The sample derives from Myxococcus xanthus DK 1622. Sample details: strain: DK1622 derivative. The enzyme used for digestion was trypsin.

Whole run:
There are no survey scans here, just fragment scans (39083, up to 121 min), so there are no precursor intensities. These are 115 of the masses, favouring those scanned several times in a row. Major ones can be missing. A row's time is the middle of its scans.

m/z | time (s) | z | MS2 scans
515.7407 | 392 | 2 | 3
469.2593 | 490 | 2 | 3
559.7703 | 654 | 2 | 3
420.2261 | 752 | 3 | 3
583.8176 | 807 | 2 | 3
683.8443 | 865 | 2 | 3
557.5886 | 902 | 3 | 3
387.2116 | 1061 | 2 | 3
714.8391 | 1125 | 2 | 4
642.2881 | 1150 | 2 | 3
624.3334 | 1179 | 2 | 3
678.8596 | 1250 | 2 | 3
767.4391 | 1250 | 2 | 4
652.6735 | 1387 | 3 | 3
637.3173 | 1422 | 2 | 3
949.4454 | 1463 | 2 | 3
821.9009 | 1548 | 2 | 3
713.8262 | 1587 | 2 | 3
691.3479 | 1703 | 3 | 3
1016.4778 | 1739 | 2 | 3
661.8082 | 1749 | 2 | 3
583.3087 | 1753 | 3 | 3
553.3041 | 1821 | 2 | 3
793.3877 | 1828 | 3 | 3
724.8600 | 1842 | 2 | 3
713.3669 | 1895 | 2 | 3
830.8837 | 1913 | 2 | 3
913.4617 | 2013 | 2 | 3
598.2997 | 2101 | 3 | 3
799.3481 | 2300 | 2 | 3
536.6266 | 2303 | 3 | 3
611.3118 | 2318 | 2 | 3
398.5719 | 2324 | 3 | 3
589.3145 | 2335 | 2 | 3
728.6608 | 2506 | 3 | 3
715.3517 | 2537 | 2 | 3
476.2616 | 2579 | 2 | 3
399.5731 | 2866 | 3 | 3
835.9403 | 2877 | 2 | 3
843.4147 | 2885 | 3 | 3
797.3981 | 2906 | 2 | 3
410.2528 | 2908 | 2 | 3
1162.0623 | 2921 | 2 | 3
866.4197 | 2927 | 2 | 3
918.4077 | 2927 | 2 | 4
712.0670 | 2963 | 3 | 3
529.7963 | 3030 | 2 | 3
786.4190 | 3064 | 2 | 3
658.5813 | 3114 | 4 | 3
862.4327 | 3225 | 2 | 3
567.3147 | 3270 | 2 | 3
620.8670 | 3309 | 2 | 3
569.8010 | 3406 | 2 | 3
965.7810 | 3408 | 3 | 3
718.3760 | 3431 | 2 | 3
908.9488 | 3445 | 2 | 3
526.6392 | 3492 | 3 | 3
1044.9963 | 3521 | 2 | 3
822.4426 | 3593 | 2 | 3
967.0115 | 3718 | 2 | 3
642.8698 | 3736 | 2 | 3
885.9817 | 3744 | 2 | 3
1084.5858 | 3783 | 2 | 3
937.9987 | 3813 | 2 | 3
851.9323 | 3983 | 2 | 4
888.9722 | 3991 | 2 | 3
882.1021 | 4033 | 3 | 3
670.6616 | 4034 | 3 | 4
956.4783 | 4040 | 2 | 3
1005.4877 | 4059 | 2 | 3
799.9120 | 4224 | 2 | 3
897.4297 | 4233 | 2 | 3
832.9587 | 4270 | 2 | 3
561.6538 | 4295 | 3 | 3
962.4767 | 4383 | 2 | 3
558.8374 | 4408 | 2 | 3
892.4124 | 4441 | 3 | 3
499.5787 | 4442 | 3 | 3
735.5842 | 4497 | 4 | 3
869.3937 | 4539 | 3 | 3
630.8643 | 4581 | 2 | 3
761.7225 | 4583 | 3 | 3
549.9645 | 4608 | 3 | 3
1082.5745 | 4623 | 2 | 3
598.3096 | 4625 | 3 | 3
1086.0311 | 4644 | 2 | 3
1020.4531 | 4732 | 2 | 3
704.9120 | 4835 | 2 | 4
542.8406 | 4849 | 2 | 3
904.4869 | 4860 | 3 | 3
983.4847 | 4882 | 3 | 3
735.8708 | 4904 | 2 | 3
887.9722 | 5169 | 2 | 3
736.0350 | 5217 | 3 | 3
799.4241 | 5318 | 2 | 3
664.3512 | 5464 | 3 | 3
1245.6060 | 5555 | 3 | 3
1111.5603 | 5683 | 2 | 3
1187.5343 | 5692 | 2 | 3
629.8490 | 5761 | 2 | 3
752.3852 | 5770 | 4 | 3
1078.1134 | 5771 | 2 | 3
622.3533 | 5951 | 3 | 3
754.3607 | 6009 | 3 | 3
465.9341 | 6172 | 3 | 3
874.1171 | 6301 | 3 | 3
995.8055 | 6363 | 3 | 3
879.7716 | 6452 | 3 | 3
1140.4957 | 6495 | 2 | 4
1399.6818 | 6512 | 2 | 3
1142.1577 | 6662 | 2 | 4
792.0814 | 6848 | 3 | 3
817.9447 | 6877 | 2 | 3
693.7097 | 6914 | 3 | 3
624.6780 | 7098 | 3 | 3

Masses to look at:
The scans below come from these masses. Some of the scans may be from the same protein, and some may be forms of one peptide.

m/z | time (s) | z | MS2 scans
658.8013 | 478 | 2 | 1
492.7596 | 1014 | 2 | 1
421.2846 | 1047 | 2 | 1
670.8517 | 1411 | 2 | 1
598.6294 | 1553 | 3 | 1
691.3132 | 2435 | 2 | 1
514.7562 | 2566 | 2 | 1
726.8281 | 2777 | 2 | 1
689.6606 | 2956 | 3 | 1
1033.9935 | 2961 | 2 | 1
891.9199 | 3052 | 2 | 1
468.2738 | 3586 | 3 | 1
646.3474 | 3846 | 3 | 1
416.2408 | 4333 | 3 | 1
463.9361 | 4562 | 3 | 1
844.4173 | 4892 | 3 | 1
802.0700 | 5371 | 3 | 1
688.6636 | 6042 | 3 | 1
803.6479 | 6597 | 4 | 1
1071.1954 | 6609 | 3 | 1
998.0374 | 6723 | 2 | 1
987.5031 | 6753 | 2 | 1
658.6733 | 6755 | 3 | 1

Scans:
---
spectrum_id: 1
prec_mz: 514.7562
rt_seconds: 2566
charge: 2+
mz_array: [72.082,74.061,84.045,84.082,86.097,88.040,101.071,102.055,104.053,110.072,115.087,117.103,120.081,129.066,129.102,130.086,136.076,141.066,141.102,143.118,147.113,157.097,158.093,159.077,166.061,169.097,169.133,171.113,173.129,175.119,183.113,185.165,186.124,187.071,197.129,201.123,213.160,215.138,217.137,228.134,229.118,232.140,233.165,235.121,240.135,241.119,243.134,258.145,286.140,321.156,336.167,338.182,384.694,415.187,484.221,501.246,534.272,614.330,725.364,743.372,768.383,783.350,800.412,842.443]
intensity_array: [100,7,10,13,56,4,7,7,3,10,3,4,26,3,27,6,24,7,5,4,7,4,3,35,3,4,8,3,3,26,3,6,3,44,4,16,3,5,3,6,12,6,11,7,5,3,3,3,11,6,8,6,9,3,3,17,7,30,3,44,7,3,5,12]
Annotated peaks:
175.12,y1+
338.18,y2+
501.25,y3+
614.33,y4+
743.37,y5+
842.44,y6+
187.07,b2+
286.14,b3+
415.19,b4+
158.09,y1-NH3+
321.16,y2-NH3+
484.22,y3-NH3+
725.36,y5-H2O+
88.04,a1+
159.08,a2+
258.15,a3+
143.12,int AV-CO
171.11,int AV
201.12,int VE-CO
215.14,int EL-CO
229.12,int VE
243.13,int EL
72.08,imm. V
84.05,imm. E-H2O
86.10,imm. L/I
102.06,imm. E
136.08,imm. Y
Putative IDs:
1. DAVELYYR | confident, 99%
Source protein: Adventurous gliding motility protein AgmK (agmK, Q1D2V1)

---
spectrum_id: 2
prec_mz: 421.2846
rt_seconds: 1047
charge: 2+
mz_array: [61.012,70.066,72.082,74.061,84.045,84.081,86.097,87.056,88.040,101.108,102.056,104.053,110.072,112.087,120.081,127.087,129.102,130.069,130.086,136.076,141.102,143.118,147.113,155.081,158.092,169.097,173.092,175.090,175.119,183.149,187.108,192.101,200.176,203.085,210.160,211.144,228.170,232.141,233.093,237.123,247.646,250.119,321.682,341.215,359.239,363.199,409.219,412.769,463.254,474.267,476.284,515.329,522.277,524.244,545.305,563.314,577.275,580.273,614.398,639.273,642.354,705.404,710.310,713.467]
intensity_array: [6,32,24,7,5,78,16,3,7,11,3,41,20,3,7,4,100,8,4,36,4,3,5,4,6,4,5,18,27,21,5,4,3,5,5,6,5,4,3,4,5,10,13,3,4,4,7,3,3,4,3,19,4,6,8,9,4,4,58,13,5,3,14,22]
Annotated peaks:
175.12,y1+
515.33,y5+
614.40,y6+
713.47,y7+
228.17,b2+
158.09,y1-NH3+
210.16,b2-H2O+
211.14,b2-NH3+
101.11,a1+
200.18,a2+
412.77,parent-NH3++
72.08,imm. V
84.08,imm. K-NH3
86.10,imm. L/I
112.09,imm. R-NH3
Putative IDs:
1. KVVGALVR | confident, 99%
Source protein: Adventurous gliding motility protein AgmK (agmK, Q1D2V1)
Probably co-isolated: MADDSFR/2 at m/z 421.18, with b2+ 203.09, y3+ 409.22, y4+ 524.24, y5+ 639.27, y6+ 710.31

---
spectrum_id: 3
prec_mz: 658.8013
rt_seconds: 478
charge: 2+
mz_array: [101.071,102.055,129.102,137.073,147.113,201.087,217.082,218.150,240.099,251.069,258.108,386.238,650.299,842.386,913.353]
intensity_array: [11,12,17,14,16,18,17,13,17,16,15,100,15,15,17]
Annotated peaks:
147.11,y1+
218.15,y2+
386.24,y4+
258.11,b2+
129.10,y1-H2O+
842.39,y8-NH3+
240.10,b2-H2O+
913.35,b8-H2O+
101.07,a1+
650.30,parent-NH3++
201.09,int EA
102.06,imm. E
Putative IDs:
1. QEAEQTEDPAAK | fairly confident, 90%
Source protein: Adventurous gliding motility protein AgmK (agmK, Q1D2V1)

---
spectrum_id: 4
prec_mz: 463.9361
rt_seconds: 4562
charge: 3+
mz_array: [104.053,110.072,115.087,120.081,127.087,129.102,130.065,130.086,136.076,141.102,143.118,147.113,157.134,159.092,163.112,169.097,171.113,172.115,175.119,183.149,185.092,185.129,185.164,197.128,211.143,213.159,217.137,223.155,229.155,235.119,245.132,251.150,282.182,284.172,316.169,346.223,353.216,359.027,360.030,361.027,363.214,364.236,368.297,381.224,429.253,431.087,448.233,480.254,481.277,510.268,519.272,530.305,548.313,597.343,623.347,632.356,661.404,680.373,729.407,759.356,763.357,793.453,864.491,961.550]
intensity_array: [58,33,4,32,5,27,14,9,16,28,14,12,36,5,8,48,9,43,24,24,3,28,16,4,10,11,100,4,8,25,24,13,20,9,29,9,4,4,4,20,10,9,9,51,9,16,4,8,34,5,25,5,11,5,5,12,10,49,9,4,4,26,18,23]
Annotated peaks:
147.11,y1+
284.17,y2+
381.22,y3+
510.27,y4+
623.35,y5+
680.37,y6+
793.45,y7+
864.49,y8+
961.55,y9+
481.28,y9++
245.13,b2+
316.17,b3+
429.25,b4+
597.34,b6+
129.10,y1-H2O+
130.09,y1-NH3+
363.21,y3-H2O+
217.14,a2+
141.10,int PA-CO
143.12,int LG-CO
157.13,int LA-CO
169.10,int PA
171.11,int LG
183.15,int LP-CO
185.13,int LA
211.14,int LP
235.12,int PH
282.18,int ALP
353.22,int ALPA
104.05,imm. M
110.07,imm. H
Putative IDs:
1. MLALPALGLEPHK | confident, 99%
Source protein: Adventurous gliding motility protein AgmK (agmK, Q1D2V1)

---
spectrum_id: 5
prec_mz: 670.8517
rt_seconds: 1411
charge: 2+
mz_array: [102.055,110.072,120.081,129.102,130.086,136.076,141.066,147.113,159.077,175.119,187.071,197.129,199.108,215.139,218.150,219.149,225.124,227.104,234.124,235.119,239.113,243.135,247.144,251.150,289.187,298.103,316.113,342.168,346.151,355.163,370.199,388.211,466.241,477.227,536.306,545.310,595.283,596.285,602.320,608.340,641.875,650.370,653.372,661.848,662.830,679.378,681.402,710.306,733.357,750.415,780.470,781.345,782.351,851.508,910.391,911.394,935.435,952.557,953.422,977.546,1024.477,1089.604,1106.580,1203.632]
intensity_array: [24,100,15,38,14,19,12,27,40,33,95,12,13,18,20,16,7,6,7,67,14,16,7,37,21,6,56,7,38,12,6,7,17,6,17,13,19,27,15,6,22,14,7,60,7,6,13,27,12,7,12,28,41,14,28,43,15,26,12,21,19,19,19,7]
Annotated peaks:
147.11,y1+
218.15,y2+
289.19,y3+
608.34,y6+
679.38,y7+
750.42,y8+
977.55,y11+
1106.58,y12+
1203.63,y13+
602.32,y13++
235.12,b2+
733.36,b8+
477.23,b10++
129.10,y1-H2O+
130.09,y1-NH3+
346.15,b3-H2O+
935.44,b10-H2O+
661.85,parent-H2O++
355.16,int PEGA
102.06,imm. E
110.07,imm. H
136.08,imm. Y
Putative IDs:
1. HPEGAVAAYGVAAK | confident, 99%
Source protein: Adventurous gliding motility protein AgmK (agmK, Q1D2V1)
Probably co-isolated: GEEIEADEYGAR/2 at m/z 669.80, with y1+ 175.12, b2+ 187.07, b3+ 316.11, y4+ 466.24, y5+ 595.28, y6+ 710.31, y7+ 781.35, y8+ 910.39

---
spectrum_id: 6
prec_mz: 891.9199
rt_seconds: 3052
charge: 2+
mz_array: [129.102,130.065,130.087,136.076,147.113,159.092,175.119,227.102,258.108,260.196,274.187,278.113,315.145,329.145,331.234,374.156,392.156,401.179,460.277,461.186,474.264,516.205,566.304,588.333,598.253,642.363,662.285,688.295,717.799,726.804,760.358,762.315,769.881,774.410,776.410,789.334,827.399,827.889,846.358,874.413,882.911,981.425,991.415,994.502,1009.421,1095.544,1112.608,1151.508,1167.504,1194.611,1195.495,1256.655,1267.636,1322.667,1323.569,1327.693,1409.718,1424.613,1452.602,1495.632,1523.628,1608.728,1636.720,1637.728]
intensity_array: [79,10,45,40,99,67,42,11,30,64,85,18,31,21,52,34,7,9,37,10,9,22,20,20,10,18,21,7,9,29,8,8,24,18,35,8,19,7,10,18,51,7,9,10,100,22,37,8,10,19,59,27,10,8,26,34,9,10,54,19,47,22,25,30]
Annotated peaks:
147.11,y1+
260.20,y2+
331.23,y3+
460.28,y4+
588.33,y5+
774.41,y6+
994.50,y8+
1095.54,y9+
1267.64,y11+
769.88,y13++
827.40,y14++
401.18,b3+
516.21,b4+
688.30,b6+
789.33,b7+
846.36,b8+
1009.42,b9+
1195.50,b10+
598.25,b10++
1323.57,b11+
662.29,b11++
1452.60,b12+
726.80,b12++
1523.63,b13+
762.32,b13++
1636.72,b14+
129.10,y1-H2O+
130.09,y1-NH3+
991.42,b9-H2O+
717.80,b12-H2O++
981.43,a9+
1167.50,a10+
1424.61,a12+
1608.73,a14+
882.91,parent-H2O++
258.11,int QE
315.15,int WQ
329.15,int QEA
136.08,imm. Y
159.09,imm. W
1637.73,b14+ 13C
Putative IDs:
1. EDRDTATGYWQEALK | confident, 99%
Source protein: Adventurous gliding motility protein AgmK (agmK, Q1D2V1)

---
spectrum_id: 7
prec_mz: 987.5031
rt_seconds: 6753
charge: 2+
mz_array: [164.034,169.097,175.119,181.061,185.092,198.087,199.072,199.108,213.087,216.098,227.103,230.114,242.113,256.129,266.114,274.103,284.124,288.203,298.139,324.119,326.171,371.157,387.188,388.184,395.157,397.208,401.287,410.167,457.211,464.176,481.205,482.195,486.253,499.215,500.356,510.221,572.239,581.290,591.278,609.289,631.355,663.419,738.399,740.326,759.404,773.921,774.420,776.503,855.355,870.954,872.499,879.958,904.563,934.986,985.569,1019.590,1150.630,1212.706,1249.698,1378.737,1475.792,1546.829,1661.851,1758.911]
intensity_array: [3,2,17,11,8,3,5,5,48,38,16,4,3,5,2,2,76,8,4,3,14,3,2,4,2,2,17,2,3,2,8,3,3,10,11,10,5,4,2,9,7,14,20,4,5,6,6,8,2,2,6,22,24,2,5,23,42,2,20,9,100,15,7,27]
Annotated peaks:
175.12,y1+
288.20,y2+
401.29,y3+
500.36,y4+
663.42,y5+
776.50,y6+
904.56,y7+
1019.59,y8+
1150.63,y9+
1249.70,y10+
1378.74,y11+
1475.79,y12+
738.40,y12++
1546.83,y13+
773.92,y13++
1661.85,y14+
1758.91,y15+
879.96,y15++
216.10,b2+
499.22,b5+
870.95,y15-H2O++
934.99,y16-H2O++
198.09,b2-H2O+
199.07,b2-NH3+
410.17,b4-H2O+
481.21,b5-H2O+
169.10,int AP
185.09,int PD-CO
199.11,int PE-CO
213.09,int PD
227.10,int PE
284.12,int PDA
298.14,int APE
326.17,int PEV
397.21,int APEV
457.21,int PEVM
510.22,int PDAPE
572.24,int PEVMD
609.29,int PDAPEV
774.42,y13++ 13C
Putative IDs:
1. SQPDAPEVMDQLYVLLR | confident, 99%
Source protein: Adventurous gliding motility protein AgmK (agmK, Q1D2V1)

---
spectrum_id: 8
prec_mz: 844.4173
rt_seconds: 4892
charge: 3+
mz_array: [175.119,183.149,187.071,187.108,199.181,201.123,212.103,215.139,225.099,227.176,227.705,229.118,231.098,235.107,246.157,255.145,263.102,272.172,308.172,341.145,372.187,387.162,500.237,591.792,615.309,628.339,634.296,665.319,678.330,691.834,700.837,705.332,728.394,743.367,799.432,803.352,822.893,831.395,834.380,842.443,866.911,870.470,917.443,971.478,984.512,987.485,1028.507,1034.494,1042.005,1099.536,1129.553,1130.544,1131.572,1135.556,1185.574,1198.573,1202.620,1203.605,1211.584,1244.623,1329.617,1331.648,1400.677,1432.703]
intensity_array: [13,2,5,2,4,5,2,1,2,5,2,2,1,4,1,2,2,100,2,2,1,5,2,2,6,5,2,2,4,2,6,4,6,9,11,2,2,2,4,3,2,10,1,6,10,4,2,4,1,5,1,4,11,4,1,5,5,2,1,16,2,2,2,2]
Annotated peaks:
175.12,y1+
272.17,y2+
615.31,y5+
728.39,y6+
799.43,y7+
870.47,y8+
984.51,y9+
1131.57,y10+
1202.62,y11+
1331.65,y12+
1432.70,y13+
387.16,b3+
500.24,b4+
628.34,b5+
743.37,b6+
372.19,b6++
842.44,b7+
971.48,b8+
1028.51,b9+
1099.54,b10+
1329.62,b12+
665.32,b12++
1400.68,b13+
700.84,b13++
831.40,b15++
866.91,b16++
1130.54,b21++
255.15,y2-NH3+
1185.57,y11-NH3+
591.79,b11-H2O++
691.83,b13-H2O++
822.89,b15-NH3++
187.07,int EG
201.12,int DL-CO
229.12,int DL
231.10,int TE
Putative IDs:
1. RDDLKDVEGATEAFNAALDLDPR | confident, 99%
Source protein: Adventurous gliding motility protein AgmK (agmK, Q1D2V1)

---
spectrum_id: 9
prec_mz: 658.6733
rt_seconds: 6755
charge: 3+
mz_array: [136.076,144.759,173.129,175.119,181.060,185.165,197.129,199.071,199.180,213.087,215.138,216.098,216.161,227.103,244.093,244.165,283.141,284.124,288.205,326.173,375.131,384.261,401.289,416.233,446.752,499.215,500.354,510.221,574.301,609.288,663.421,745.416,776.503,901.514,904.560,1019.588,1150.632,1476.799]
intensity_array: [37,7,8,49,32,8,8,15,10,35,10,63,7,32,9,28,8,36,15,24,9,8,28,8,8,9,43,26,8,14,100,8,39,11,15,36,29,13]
Same neutral mass as scan 7, in a different charge state and at about the same time. The peaks in common include that scan's y2+, y3+, y4+, y5+, y6+, y7+, y8+ and y9+.
Annotated peaks:
175.12,y1+
288.21,y2+
401.29,y3+
500.35,y4+
663.42,y5+
776.50,y6+
904.56,y7+
1019.59,y8+
1150.63,y9+
216.10,b2+
499.22,b5+
384.26,y3-NH3+
199.07,b2-NH3+
213.09,int PD
227.10,int PE
244.09,int DQ
284.12,int PDA
326.17,int PEV
375.13,int MDQ
510.22,int PDAPE
609.29,int PDAPEV
136.08,imm. Y
Putative IDs:
1. SQPDAPEVMDQLYVLLR | confident, 99%
Source protein: Adventurous gliding motility protein AgmK (agmK, Q1D2V1)

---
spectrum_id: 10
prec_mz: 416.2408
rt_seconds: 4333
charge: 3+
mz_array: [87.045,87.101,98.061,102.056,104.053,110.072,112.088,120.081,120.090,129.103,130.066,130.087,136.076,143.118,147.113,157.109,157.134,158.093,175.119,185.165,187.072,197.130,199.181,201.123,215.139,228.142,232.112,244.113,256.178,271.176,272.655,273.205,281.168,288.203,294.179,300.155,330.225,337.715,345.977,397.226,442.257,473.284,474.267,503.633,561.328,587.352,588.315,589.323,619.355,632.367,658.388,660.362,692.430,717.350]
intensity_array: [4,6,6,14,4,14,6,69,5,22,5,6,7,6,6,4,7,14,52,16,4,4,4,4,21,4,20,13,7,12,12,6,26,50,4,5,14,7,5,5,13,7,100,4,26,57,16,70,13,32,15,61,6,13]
Annotated peaks:
175.12,y1+
288.20,y2+
474.27,y4+
587.35,y5+
294.18,y5++
658.39,y6+
256.18,b2+
442.26,b3+
589.32,b4+
660.36,b5+
157.11,y1-H2O+
158.09,y1-NH3+
271.18,y2-NH3+
561.33,a4+
632.37,a5+
187.07,int GE
300.16,int LGE
102.06,imm. E
112.09,imm. R-NH3
120.08,imm. F
Putative IDs:
1. RVWFALGELR | confident, 99%
Source protein: Adventurous gliding motility protein AgmK (agmK, Q1D2V1)

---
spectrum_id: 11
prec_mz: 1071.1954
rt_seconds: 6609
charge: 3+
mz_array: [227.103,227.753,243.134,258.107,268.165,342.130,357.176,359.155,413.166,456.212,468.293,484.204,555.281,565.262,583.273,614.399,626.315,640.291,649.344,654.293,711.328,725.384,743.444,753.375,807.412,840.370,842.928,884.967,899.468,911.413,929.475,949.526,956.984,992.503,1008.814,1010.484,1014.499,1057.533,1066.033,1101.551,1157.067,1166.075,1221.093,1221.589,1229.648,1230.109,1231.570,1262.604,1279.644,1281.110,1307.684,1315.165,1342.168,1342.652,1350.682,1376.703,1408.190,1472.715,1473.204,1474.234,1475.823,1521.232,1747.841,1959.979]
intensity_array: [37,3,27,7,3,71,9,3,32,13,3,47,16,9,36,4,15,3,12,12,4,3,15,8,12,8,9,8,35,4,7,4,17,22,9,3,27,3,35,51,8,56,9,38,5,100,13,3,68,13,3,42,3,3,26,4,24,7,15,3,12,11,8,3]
Annotated peaks:
614.40,y6+
743.44,y7+
649.34,y12++
807.41,y15++
842.93,y16++
899.47,y17++
956.98,y18++
992.50,y19++
1066.03,y20++
1101.55,y21++
1166.08,y22++
1230.11,y23++
1279.64,y24++
1315.17,y25++
1350.68,y26++
1408.19,y27++
1472.72,y28++
1521.23,y29++
1014.50,y29+++
268.17,b3+
583.27,b6+
753.38,b8+
1010.48,b10+
1057.53,y20-NH3++
1157.07,y22-H2O++
1221.09,y23-H2O++
1221.59,y23-NH3++
1342.17,y26-NH3++
565.26,b6-H2O+
555.28,a6+
725.38,a8+
227.10,int PE
258.11,int QE
342.13,int PED
357.18,int VQE
413.17,int PEDA
484.20,int PEDAA
1473.20,y28++ 13C
Putative IDs:
1. GLPEDAAVQEAFADLAGQMPGREDEAIAALR | confident, 99%
Source protein: Adventurous gliding motility protein AgmK (agmK, Q1D2V1)

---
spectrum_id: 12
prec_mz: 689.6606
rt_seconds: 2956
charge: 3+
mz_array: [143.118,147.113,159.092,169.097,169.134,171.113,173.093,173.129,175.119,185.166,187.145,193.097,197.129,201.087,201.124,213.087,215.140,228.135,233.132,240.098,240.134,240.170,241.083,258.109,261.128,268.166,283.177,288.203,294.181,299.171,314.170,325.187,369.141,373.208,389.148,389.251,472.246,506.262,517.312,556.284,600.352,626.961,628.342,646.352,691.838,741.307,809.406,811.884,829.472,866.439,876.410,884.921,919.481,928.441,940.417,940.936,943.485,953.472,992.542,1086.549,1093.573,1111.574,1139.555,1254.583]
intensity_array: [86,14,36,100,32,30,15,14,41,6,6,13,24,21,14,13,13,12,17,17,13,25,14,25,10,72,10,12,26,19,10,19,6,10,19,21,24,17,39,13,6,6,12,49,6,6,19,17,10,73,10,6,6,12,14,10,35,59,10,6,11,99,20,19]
Annotated peaks:
175.12,y1+
288.20,y2+
389.25,y3+
517.31,y4+
646.35,y5+
809.41,y6+
866.44,y7+
953.47,y8+
1139.56,y9+
1254.58,y10+
691.84,y11++
884.92,y14++
171.11,b2+
299.17,b3+
928.44,b8+
628.34,y5-H2O+
811.88,y13-NH3++
876.41,y14-NH3++
940.42,y15-NH3++
143.12,a2+
187.15,int TL-CO
197.13,int TL-H2O
215.14,int TL
240.10,int QE-H2O
258.11,int QE
389.15,int DWS
159.09,imm. W
Putative IDs:
1. GIQEQEKDWSGYEQTLR | fairly confident, 90%
Source protein: Adventurous gliding motility protein AgmK (agmK, Q1D2V1)

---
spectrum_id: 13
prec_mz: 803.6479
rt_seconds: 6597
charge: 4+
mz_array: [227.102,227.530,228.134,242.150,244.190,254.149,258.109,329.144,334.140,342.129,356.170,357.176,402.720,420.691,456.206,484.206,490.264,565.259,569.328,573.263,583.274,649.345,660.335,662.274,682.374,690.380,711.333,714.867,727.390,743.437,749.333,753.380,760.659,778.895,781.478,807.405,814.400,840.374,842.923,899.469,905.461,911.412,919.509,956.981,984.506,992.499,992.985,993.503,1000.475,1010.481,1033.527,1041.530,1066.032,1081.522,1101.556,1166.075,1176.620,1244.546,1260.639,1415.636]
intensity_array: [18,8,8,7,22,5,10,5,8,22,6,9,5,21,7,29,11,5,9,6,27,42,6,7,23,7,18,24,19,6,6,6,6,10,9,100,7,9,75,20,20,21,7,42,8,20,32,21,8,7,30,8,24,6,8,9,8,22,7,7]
Same neutral mass as scan 11, in a different charge state and at about the same time. The peaks in common include scan 11's y15++, y16++, y17++, y18++, y19++, y20++, y21++ and y22++.
Annotated peaks:
743.44,y7+
649.35,y12++
714.87,y13++
778.90,y14++
807.41,y15++
842.92,y16++
899.47,y17++
956.98,y18++
992.50,y19++
1066.03,y20++
1101.56,y21++
1166.08,y22++
583.27,b6+
753.38,b8+
1010.48,b10+
1081.52,b11+
565.26,b6-H2O+
227.10,int PE
228.13,int VQ
242.15,int AAV
258.11,int QE
329.14,int QEA
334.14,int FAD
342.13,int PED
357.18,int VQE
484.21,int PEDAA
Putative IDs:
1. GLPEDAAVQEAFADLAGQMPGREDEAIAALR | fairly confident, 90%
Source protein: Adventurous gliding motility protein AgmK (agmK, Q1D2V1)

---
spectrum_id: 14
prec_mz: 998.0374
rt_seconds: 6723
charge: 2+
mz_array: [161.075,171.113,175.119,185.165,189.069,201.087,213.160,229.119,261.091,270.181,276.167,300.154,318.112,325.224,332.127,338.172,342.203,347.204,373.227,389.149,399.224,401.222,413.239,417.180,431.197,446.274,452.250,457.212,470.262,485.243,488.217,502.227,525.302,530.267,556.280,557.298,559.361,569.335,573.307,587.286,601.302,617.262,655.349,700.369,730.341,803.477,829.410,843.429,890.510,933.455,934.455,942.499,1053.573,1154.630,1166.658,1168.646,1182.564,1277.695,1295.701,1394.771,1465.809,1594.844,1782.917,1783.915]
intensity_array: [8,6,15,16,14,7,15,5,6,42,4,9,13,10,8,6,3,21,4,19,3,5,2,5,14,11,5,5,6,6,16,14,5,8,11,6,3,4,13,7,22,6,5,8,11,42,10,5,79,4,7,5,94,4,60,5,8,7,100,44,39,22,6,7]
Annotated peaks:
175.12,y1+
276.17,y2+
347.20,y3+
446.27,y4+
559.36,y5+
803.48,y7+
890.51,y8+
1053.57,y9+
1166.66,y10+
1295.70,y11+
1394.77,y12+
1465.81,y13+
1594.84,y14+
1782.92,y16+
213.16,b2+
270.18,b3+
401.22,b4+
530.27,b5+
601.30,b6+
700.37,b7+
829.41,b8+
942.50,b9+
1277.70,y11-H2O+
185.17,a2+
373.23,a4+
573.31,a6+
161.08,int GM-CO
171.11,int LG
189.07,int GM
201.09,int EA
229.12,int VE
261.09,int ME
300.15,int EAV
318.11,int GME
332.13,int MEA
342.20,int VEL
389.15,int GMEA
413.24,int AVEL
431.20,int LGME
1783.92,y16+ 13C
Putative IDs:
1. VLGMEAVELYSPFLVATR | confident, 99%
Source protein: Adventurous gliding motility protein AgmK (agmK, Q1D2V1)

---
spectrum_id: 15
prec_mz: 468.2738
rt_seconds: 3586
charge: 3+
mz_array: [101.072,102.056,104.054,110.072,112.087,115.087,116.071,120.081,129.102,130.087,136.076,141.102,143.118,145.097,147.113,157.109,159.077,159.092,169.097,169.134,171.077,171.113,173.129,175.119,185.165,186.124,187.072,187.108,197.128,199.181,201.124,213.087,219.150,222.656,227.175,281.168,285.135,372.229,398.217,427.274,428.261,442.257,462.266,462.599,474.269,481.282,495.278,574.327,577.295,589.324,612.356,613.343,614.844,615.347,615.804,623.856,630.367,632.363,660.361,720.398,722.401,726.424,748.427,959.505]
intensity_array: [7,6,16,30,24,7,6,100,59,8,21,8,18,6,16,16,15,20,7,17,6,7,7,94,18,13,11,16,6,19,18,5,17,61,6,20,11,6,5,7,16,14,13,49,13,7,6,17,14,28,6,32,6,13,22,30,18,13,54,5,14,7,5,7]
Compared with scan 10, the neutral mass is about 156.10 Da heavier. Recurring here: scan 10's b3+, b4+, b5+ and y1+. Shifted by that mass, divided by the ion's charge: scan 10's y4+ to 630.37 (y5+ here), y5++ to 372.23 (y6++ here).
Annotated peaks:
175.12,y1+
222.66,y3++
630.37,y5+
372.23,y6++
481.28,y8++
574.33,y9++
623.86,y10++
442.26,b3+
589.32,b4+
660.36,b5+
959.51,b8+
157.11,y1-H2O+
427.27,y3-NH3+
612.36,y5-H2O+
613.34,y5-NH3+
726.42,y6-NH3+
615.35,y10-NH3++
120.08,b2-NH3++
632.36,a5+
462.27,parent-H2O+++
462.60,parent-NH3+++
143.12,int LG-CO
159.08,int GE-CO
171.11,int LG
187.07,int GE
102.06,imm. E
112.09,imm. R-NH3
159.09,imm. W
Putative IDs:
1. RVWFALGELRR | confident, 99%
Source protein: Adventurous gliding motility protein AgmK (agmK, Q1D2V1)

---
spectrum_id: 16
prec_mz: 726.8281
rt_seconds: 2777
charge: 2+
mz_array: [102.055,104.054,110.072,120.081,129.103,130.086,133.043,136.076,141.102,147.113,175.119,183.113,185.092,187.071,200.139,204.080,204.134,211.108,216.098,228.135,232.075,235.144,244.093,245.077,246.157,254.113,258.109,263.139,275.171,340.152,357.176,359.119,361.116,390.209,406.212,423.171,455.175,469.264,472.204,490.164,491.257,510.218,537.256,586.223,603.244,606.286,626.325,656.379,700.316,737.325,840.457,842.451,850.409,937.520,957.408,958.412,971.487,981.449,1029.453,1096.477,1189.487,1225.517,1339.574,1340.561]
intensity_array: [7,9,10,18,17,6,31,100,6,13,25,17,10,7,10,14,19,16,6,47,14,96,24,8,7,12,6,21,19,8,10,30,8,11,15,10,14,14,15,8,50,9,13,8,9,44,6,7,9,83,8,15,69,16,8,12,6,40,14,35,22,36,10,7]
Annotated peaks:
175.12,y1+
246.16,y2+
390.21,y4+
491.26,y5+
606.29,y6+
737.33,y7+
850.41,y8+
981.45,y9+
1096.48,y10+
1225.52,y11+
1339.57,y12+
228.14,b2+
357.18,b3+
472.20,b4+
603.24,b5+
211.11,b2-NH3+
340.15,b3-NH3+
455.18,b4-NH3+
586.22,b5-NH3+
1189.49,b11-H2O+
200.14,a2+
216.10,int GSA
244.09,int NE
245.08,int ED
359.12,int NED
490.16,int NEDM
102.06,imm. E
104.05,imm. M
Putative IDs:
1. INEDMLMDTGSAR | confident, 99%
Source protein: Adventurous gliding motility protein AgmK (agmK, Q1D2V1)
Probably co-isolated: YVC(+57.02)AEQYMMAGK/2 at m/z 725.81, with y1+ 147.11, y2+ 204.13, b2+ 263.14, y3+ 275.17, y4+ 406.21, b3+ 423.17, y5+ 537.26, y6+ 700.32

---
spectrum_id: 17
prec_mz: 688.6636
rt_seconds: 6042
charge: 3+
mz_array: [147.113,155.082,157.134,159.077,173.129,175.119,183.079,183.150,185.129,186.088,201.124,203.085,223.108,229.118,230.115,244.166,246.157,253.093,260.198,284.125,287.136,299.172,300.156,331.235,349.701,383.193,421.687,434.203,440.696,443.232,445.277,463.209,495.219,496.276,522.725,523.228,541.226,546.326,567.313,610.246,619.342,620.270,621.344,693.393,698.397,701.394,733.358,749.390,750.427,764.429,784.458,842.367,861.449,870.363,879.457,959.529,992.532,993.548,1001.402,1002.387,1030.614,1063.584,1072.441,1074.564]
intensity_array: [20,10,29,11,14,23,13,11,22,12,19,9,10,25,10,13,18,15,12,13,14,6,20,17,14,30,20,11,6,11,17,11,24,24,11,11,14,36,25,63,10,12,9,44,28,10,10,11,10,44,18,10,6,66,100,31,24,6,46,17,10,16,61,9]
Annotated peaks:
147.11,y1+
260.20,y2+
331.24,y3+
445.28,y4+
546.33,y5+
693.39,y6+
764.43,y7+
879.46,y8+
992.53,y9+
1063.58,y10+
495.22,b4+
610.25,b5+
870.36,b7+
1001.40,b8+
1072.44,b9+
861.45,y8-H2O+
842.37,a7+
157.13,int AI-CO
185.13,int AI
186.09,int NA
201.12,int ID-CO
203.09,int MA
229.12,int ID
253.09,int HD
287.14,int TNA
299.17,int NAL
300.16,int AID
434.20,int AFTN
Putative IDs:
1. DELHDPYMAIDAFTNALK | confident, 99%
Source protein: Adventurous gliding motility protein AgmK (agmK, Q1D2V1)

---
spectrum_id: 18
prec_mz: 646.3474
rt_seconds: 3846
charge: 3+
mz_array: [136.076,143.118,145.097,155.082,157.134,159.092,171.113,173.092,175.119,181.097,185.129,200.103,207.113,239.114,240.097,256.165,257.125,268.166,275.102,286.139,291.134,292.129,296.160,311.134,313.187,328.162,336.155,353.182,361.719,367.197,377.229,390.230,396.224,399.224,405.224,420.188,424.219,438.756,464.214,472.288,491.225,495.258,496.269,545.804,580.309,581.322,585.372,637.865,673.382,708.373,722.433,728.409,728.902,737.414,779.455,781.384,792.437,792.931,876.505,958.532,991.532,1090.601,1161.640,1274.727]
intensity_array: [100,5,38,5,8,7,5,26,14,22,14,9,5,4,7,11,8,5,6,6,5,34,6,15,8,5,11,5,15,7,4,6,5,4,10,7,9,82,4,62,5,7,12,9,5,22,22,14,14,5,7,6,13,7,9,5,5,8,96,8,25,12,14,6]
Annotated peaks:
175.12,y1+
472.29,y4+
585.37,y5+
722.43,y6+
361.72,y6++
779.46,y7+
390.23,y7++
876.51,y8+
438.76,y8++
991.53,y9+
496.27,y9++
1090.60,y10+
545.80,y10++
1161.64,y11+
581.32,y11++
1274.73,y12+
637.87,y12++
673.38,y13++
737.41,y14++
173.09,b2+
336.16,b3+
464.21,b4+
728.41,y14-H2O++
728.90,y14-NH3++
792.44,y15-H2O++
792.93,y15-NH3++
155.08,b2-H2O+
145.10,a2+
143.12,int AV-CO
157.13,int AL-CO
171.11,int AV
185.13,int AL
200.10,int QA
256.17,int ALA
257.13,int QQ
286.14,int AVD
292.13,int YQ
313.19,int QAL
328.16,int QQA
399.22,int LAVD
405.22,int PGHL
420.19,int YQQ
491.23,int AYQQ
136.08,imm. Y
Putative IDs:
1. TAYQQALAVDPGHLPSIR | confident, 99%
Source protein: Adventurous gliding motility protein AgmK (agmK, Q1D2V1)

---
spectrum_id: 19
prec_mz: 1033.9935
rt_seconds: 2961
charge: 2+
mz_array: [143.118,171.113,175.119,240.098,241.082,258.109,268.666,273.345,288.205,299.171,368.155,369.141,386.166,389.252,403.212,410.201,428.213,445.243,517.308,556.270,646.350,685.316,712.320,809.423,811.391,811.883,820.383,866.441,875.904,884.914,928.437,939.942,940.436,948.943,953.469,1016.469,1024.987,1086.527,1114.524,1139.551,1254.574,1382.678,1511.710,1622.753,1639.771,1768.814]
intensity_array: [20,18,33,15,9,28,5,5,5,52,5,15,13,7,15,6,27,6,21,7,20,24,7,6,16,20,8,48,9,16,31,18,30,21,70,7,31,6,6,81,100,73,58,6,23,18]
The same neutral mass as scan 12, at another charge and at about the same time. Shared peaks include that scan's y4+, y5+, y6+, y7+, y8+, y9+, y10+ and y14++.
Annotated peaks:
175.12,y1+
288.21,y2+
389.25,y3+
517.31,y4+
646.35,y5+
809.42,y6+
866.44,y7+
953.47,y8+
1139.55,y9+
1254.57,y10+
1382.68,y11+
1511.71,y12+
1639.77,y13+
820.38,y13++
1768.81,y14+
884.91,y14++
948.94,y15++
171.11,b2+
299.17,b3+
428.21,b4+
556.27,b5+
685.32,b6+
928.44,b8+
1114.52,b9+
1622.75,y13-NH3+
811.39,y13-H2O++
811.88,y13-NH3++
875.90,y14-H2O++
939.94,y15-H2O++
940.44,y15-NH3++
410.20,b4-H2O+
143.12,a2+
1086.53,a9+
1024.99,parent-H2O++
240.10,int QE-H2O
258.11,int QE
368.16,int QEQ-H2O
386.17,int QEQ
Putative IDs:
1. GIQEQEKDWSGYEQTLR | confident, 99%
Source protein: Adventurous gliding motility protein AgmK (agmK, Q1D2V1)

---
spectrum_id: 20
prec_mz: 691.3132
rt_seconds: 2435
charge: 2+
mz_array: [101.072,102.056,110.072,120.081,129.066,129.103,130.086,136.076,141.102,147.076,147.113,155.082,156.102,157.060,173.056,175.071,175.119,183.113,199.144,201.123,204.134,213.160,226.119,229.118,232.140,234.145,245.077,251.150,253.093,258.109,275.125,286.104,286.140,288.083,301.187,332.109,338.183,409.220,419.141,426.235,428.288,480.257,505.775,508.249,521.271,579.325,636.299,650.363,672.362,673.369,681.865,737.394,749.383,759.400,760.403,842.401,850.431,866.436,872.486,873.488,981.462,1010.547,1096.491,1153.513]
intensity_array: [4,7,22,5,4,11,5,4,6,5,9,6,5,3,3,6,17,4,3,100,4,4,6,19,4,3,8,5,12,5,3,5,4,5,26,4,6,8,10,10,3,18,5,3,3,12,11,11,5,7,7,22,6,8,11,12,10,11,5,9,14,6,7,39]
Annotated peaks:
175.12,y1+
338.18,y2+
409.22,y3+
480.26,y4+
579.33,y5+
650.36,y6+
737.39,y7+
866.44,y8+
981.46,y9+
1096.49,y10+
1153.51,y11+
229.12,b2+
286.14,b3+
201.12,a2+
173.06,int GD
245.08,int DE
288.08,int GDD
332.11,int DES
102.06,imm. E
136.08,imm. Y
Putative IDs:
1. DIGDDESAVAAYR | confident, 99%
Source protein: Adventurous gliding motility protein AgmK (agmK, Q1D2V1)
Probably co-isolated: SSEDITLDGYPGK/2 at m/z 691.33, with y1+ 147.11, b2+ 175.07, y2+ 204.13, y3+ 301.19, b4+ 419.14, y5+ 521.27, y6+ 636.30, y7+ 749.38, y8+ 850.43

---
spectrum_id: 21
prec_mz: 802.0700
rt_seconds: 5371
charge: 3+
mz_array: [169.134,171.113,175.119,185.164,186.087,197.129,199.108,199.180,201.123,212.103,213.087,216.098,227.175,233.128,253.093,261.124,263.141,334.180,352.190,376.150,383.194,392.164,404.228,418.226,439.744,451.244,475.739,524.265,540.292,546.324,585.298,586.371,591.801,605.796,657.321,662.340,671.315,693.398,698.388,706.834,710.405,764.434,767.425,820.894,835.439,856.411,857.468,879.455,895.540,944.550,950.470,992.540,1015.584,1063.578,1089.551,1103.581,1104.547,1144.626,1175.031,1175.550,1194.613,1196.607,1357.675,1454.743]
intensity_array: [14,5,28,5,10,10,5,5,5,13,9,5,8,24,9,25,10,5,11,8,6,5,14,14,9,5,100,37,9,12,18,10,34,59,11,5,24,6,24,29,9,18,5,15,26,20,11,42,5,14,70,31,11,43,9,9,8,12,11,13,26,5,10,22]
Against scan 17, the neutral mass is about 340.22 Da heavier. Recurring here: that scan's y5+, y6+, y7+, y8+, y9+ and y10+. Shifted by that mass: that scan's b4+ to 835.44 (b7+ here), b5+ to 950.47 (b8+ here).
Annotated peaks:
546.32,y5+
693.40,y6+
764.43,y7+
879.46,y8+
992.54,y9+
1063.58,y10+
1194.61,y11+
1357.68,y12+
1454.74,y13+
585.30,b5+
698.39,b6+
835.44,b7+
418.23,b7++
950.47,b8+
475.74,b8++
524.27,b9++
605.80,b10++
671.32,b11++
706.83,b12++
820.89,b14++
856.41,b15++
186.09,int NA
213.09,int DP
216.10,int TN
233.13,int PY-CO
253.09,int HD
261.12,int PY
376.15,int DPY
392.16,int PYM
Putative IDs:
1. IARDELHDPYMAIDAFTNALK | confident, 99%
Source protein: Adventurous gliding motility protein AgmK (agmK, Q1D2V1)

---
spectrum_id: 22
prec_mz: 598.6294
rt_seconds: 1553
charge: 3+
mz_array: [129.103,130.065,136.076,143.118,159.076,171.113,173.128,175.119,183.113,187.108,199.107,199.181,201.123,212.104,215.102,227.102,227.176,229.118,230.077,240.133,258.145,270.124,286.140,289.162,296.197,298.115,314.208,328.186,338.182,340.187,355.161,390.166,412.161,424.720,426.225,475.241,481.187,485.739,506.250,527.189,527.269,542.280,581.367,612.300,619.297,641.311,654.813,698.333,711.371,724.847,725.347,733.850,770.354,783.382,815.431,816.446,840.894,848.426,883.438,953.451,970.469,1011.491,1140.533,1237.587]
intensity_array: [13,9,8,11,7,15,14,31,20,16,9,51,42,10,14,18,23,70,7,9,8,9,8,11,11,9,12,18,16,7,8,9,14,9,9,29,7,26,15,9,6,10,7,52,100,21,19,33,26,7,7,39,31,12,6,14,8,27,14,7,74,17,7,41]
Annotated peaks:
175.12,y1+
338.18,y2+
475.24,y3+
612.30,y4+
711.37,y5+
848.43,y6+
424.72,y6++
1011.49,y7+
506.25,y7++
1140.53,y8+
1237.59,y9+
619.30,y9++
654.81,y10++
698.33,y11++
733.85,y12++
840.89,y14++
229.12,b2+
328.19,b3+
783.38,b8+
724.85,y12-H2O++
201.12,a2+
143.12,int VA-CO
159.08,int AS
171.11,int VA
187.11,int DV-CO
199.11,int PE-CO
215.10,int DV
227.10,int PE
240.13,int VAS-H2O
258.15,int VAS
286.14,int DVA
390.17,int PEY
136.08,imm. Y
725.35,y12-H2O++ 13C
Putative IDs:
1. IDVASAPEYHVHHYR | confident, 99%
Source protein: Adventurous gliding motility protein AgmK (agmK, Q1D2V1)

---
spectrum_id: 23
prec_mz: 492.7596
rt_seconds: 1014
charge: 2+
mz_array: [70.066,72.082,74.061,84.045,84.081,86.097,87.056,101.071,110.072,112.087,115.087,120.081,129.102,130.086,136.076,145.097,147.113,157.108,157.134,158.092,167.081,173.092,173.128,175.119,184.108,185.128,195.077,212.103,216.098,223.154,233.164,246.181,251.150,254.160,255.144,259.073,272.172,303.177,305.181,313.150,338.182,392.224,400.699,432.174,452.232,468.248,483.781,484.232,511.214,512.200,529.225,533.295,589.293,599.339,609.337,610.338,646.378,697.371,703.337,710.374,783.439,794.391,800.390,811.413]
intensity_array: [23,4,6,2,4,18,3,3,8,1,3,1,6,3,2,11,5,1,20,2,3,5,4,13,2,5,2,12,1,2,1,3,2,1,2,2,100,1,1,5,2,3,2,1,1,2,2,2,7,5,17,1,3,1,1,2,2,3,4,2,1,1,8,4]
Annotated peaks:
175.12,y1+
272.17,y2+
589.29,y5+
703.34,y6+
800.39,y7+
400.70,y7++
185.13,b2+
157.11,y1-H2O+
158.09,y1-NH3+
254.16,y2-H2O+
255.14,y2-NH3+
157.13,a2+
184.11,int PN-CO
212.10,int PN
216.10,int NT
313.15,int PNT
432.17,int NTTD
529.23,int PNTTD
70.07,imm. P
74.06,imm. T
86.10,imm. L/I
87.06,imm. N
112.09,imm. R-NH3
Putative IDs:
1. ALPNTTDPR | confident, 99%
Source protein: Adventurous gliding motility protein AgmK (agmK, Q1D2V1)

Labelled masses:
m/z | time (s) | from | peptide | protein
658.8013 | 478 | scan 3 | QEAEQTEDPAAK | agmK
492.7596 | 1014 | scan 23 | ALPNTTDPR | agmK
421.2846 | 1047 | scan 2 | KVVGALVR | agmK
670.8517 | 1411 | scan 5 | HPEGAVAAYGVAAK | agmK
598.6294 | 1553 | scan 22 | IDVASAPEYHVHHYR | agmK
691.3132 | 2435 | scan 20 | DIGDDESAVAAYR | agmK
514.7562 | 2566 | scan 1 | DAVELYYR | agmK
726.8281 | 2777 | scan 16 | INEDMLMDTGSAR | agmK
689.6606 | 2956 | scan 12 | GIQEQEKDWSGYEQTLR | agmK
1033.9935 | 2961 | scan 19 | GIQEQEKDWSGYEQTLR | agmK
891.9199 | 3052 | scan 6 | EDRDTATGYWQEALK | agmK
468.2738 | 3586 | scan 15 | RVWFALGELRR | agmK
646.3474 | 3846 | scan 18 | TAYQQALAVDPGHLPSIR | agmK
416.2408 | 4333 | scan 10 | RVWFALGELR | agmK
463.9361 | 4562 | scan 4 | MLALPALGLEPHK | agmK
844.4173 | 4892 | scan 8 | RDDLKDVEGATEAFNAALDLDPR | agmK
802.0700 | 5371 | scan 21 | IARDELHDPYMAIDAFTNALK | agmK
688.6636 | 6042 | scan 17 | DELHDPYMAIDAFTNALK | agmK
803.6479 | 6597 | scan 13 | GLPEDAAVQEAFADLAGQMPGREDEAIAALR | agmK
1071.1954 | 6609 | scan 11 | GLPEDAAVQEAFADLAGQMPGREDEAIAALR | agmK
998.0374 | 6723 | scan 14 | VLGMEAVELYSPFLVATR | agmK
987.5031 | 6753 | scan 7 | SQPDAPEVMDQLYVLLR | agmK
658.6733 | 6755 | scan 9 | SQPDAPEVMDQLYVLLR | agmK

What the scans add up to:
- Scans 1, 2, 3, 4, 5, 6, 7, 8, 9, 10, 11, 12, 13, 14, 15, 16, 17, 18, 19, 20, 21, 22 and 23: 20 peptides of Adventurous gliding motility protein AgmK (agmK, Q1D2V1). These scans cover residues 2754-2766, 2955-2962, 2966-2996, 3000-3028, 3044-3058, 3264-3301, 3316-3328, 3331-3363, 3422-3466, 3468-3484, 3584-3598 and 3603-3620 of its 3822 residues.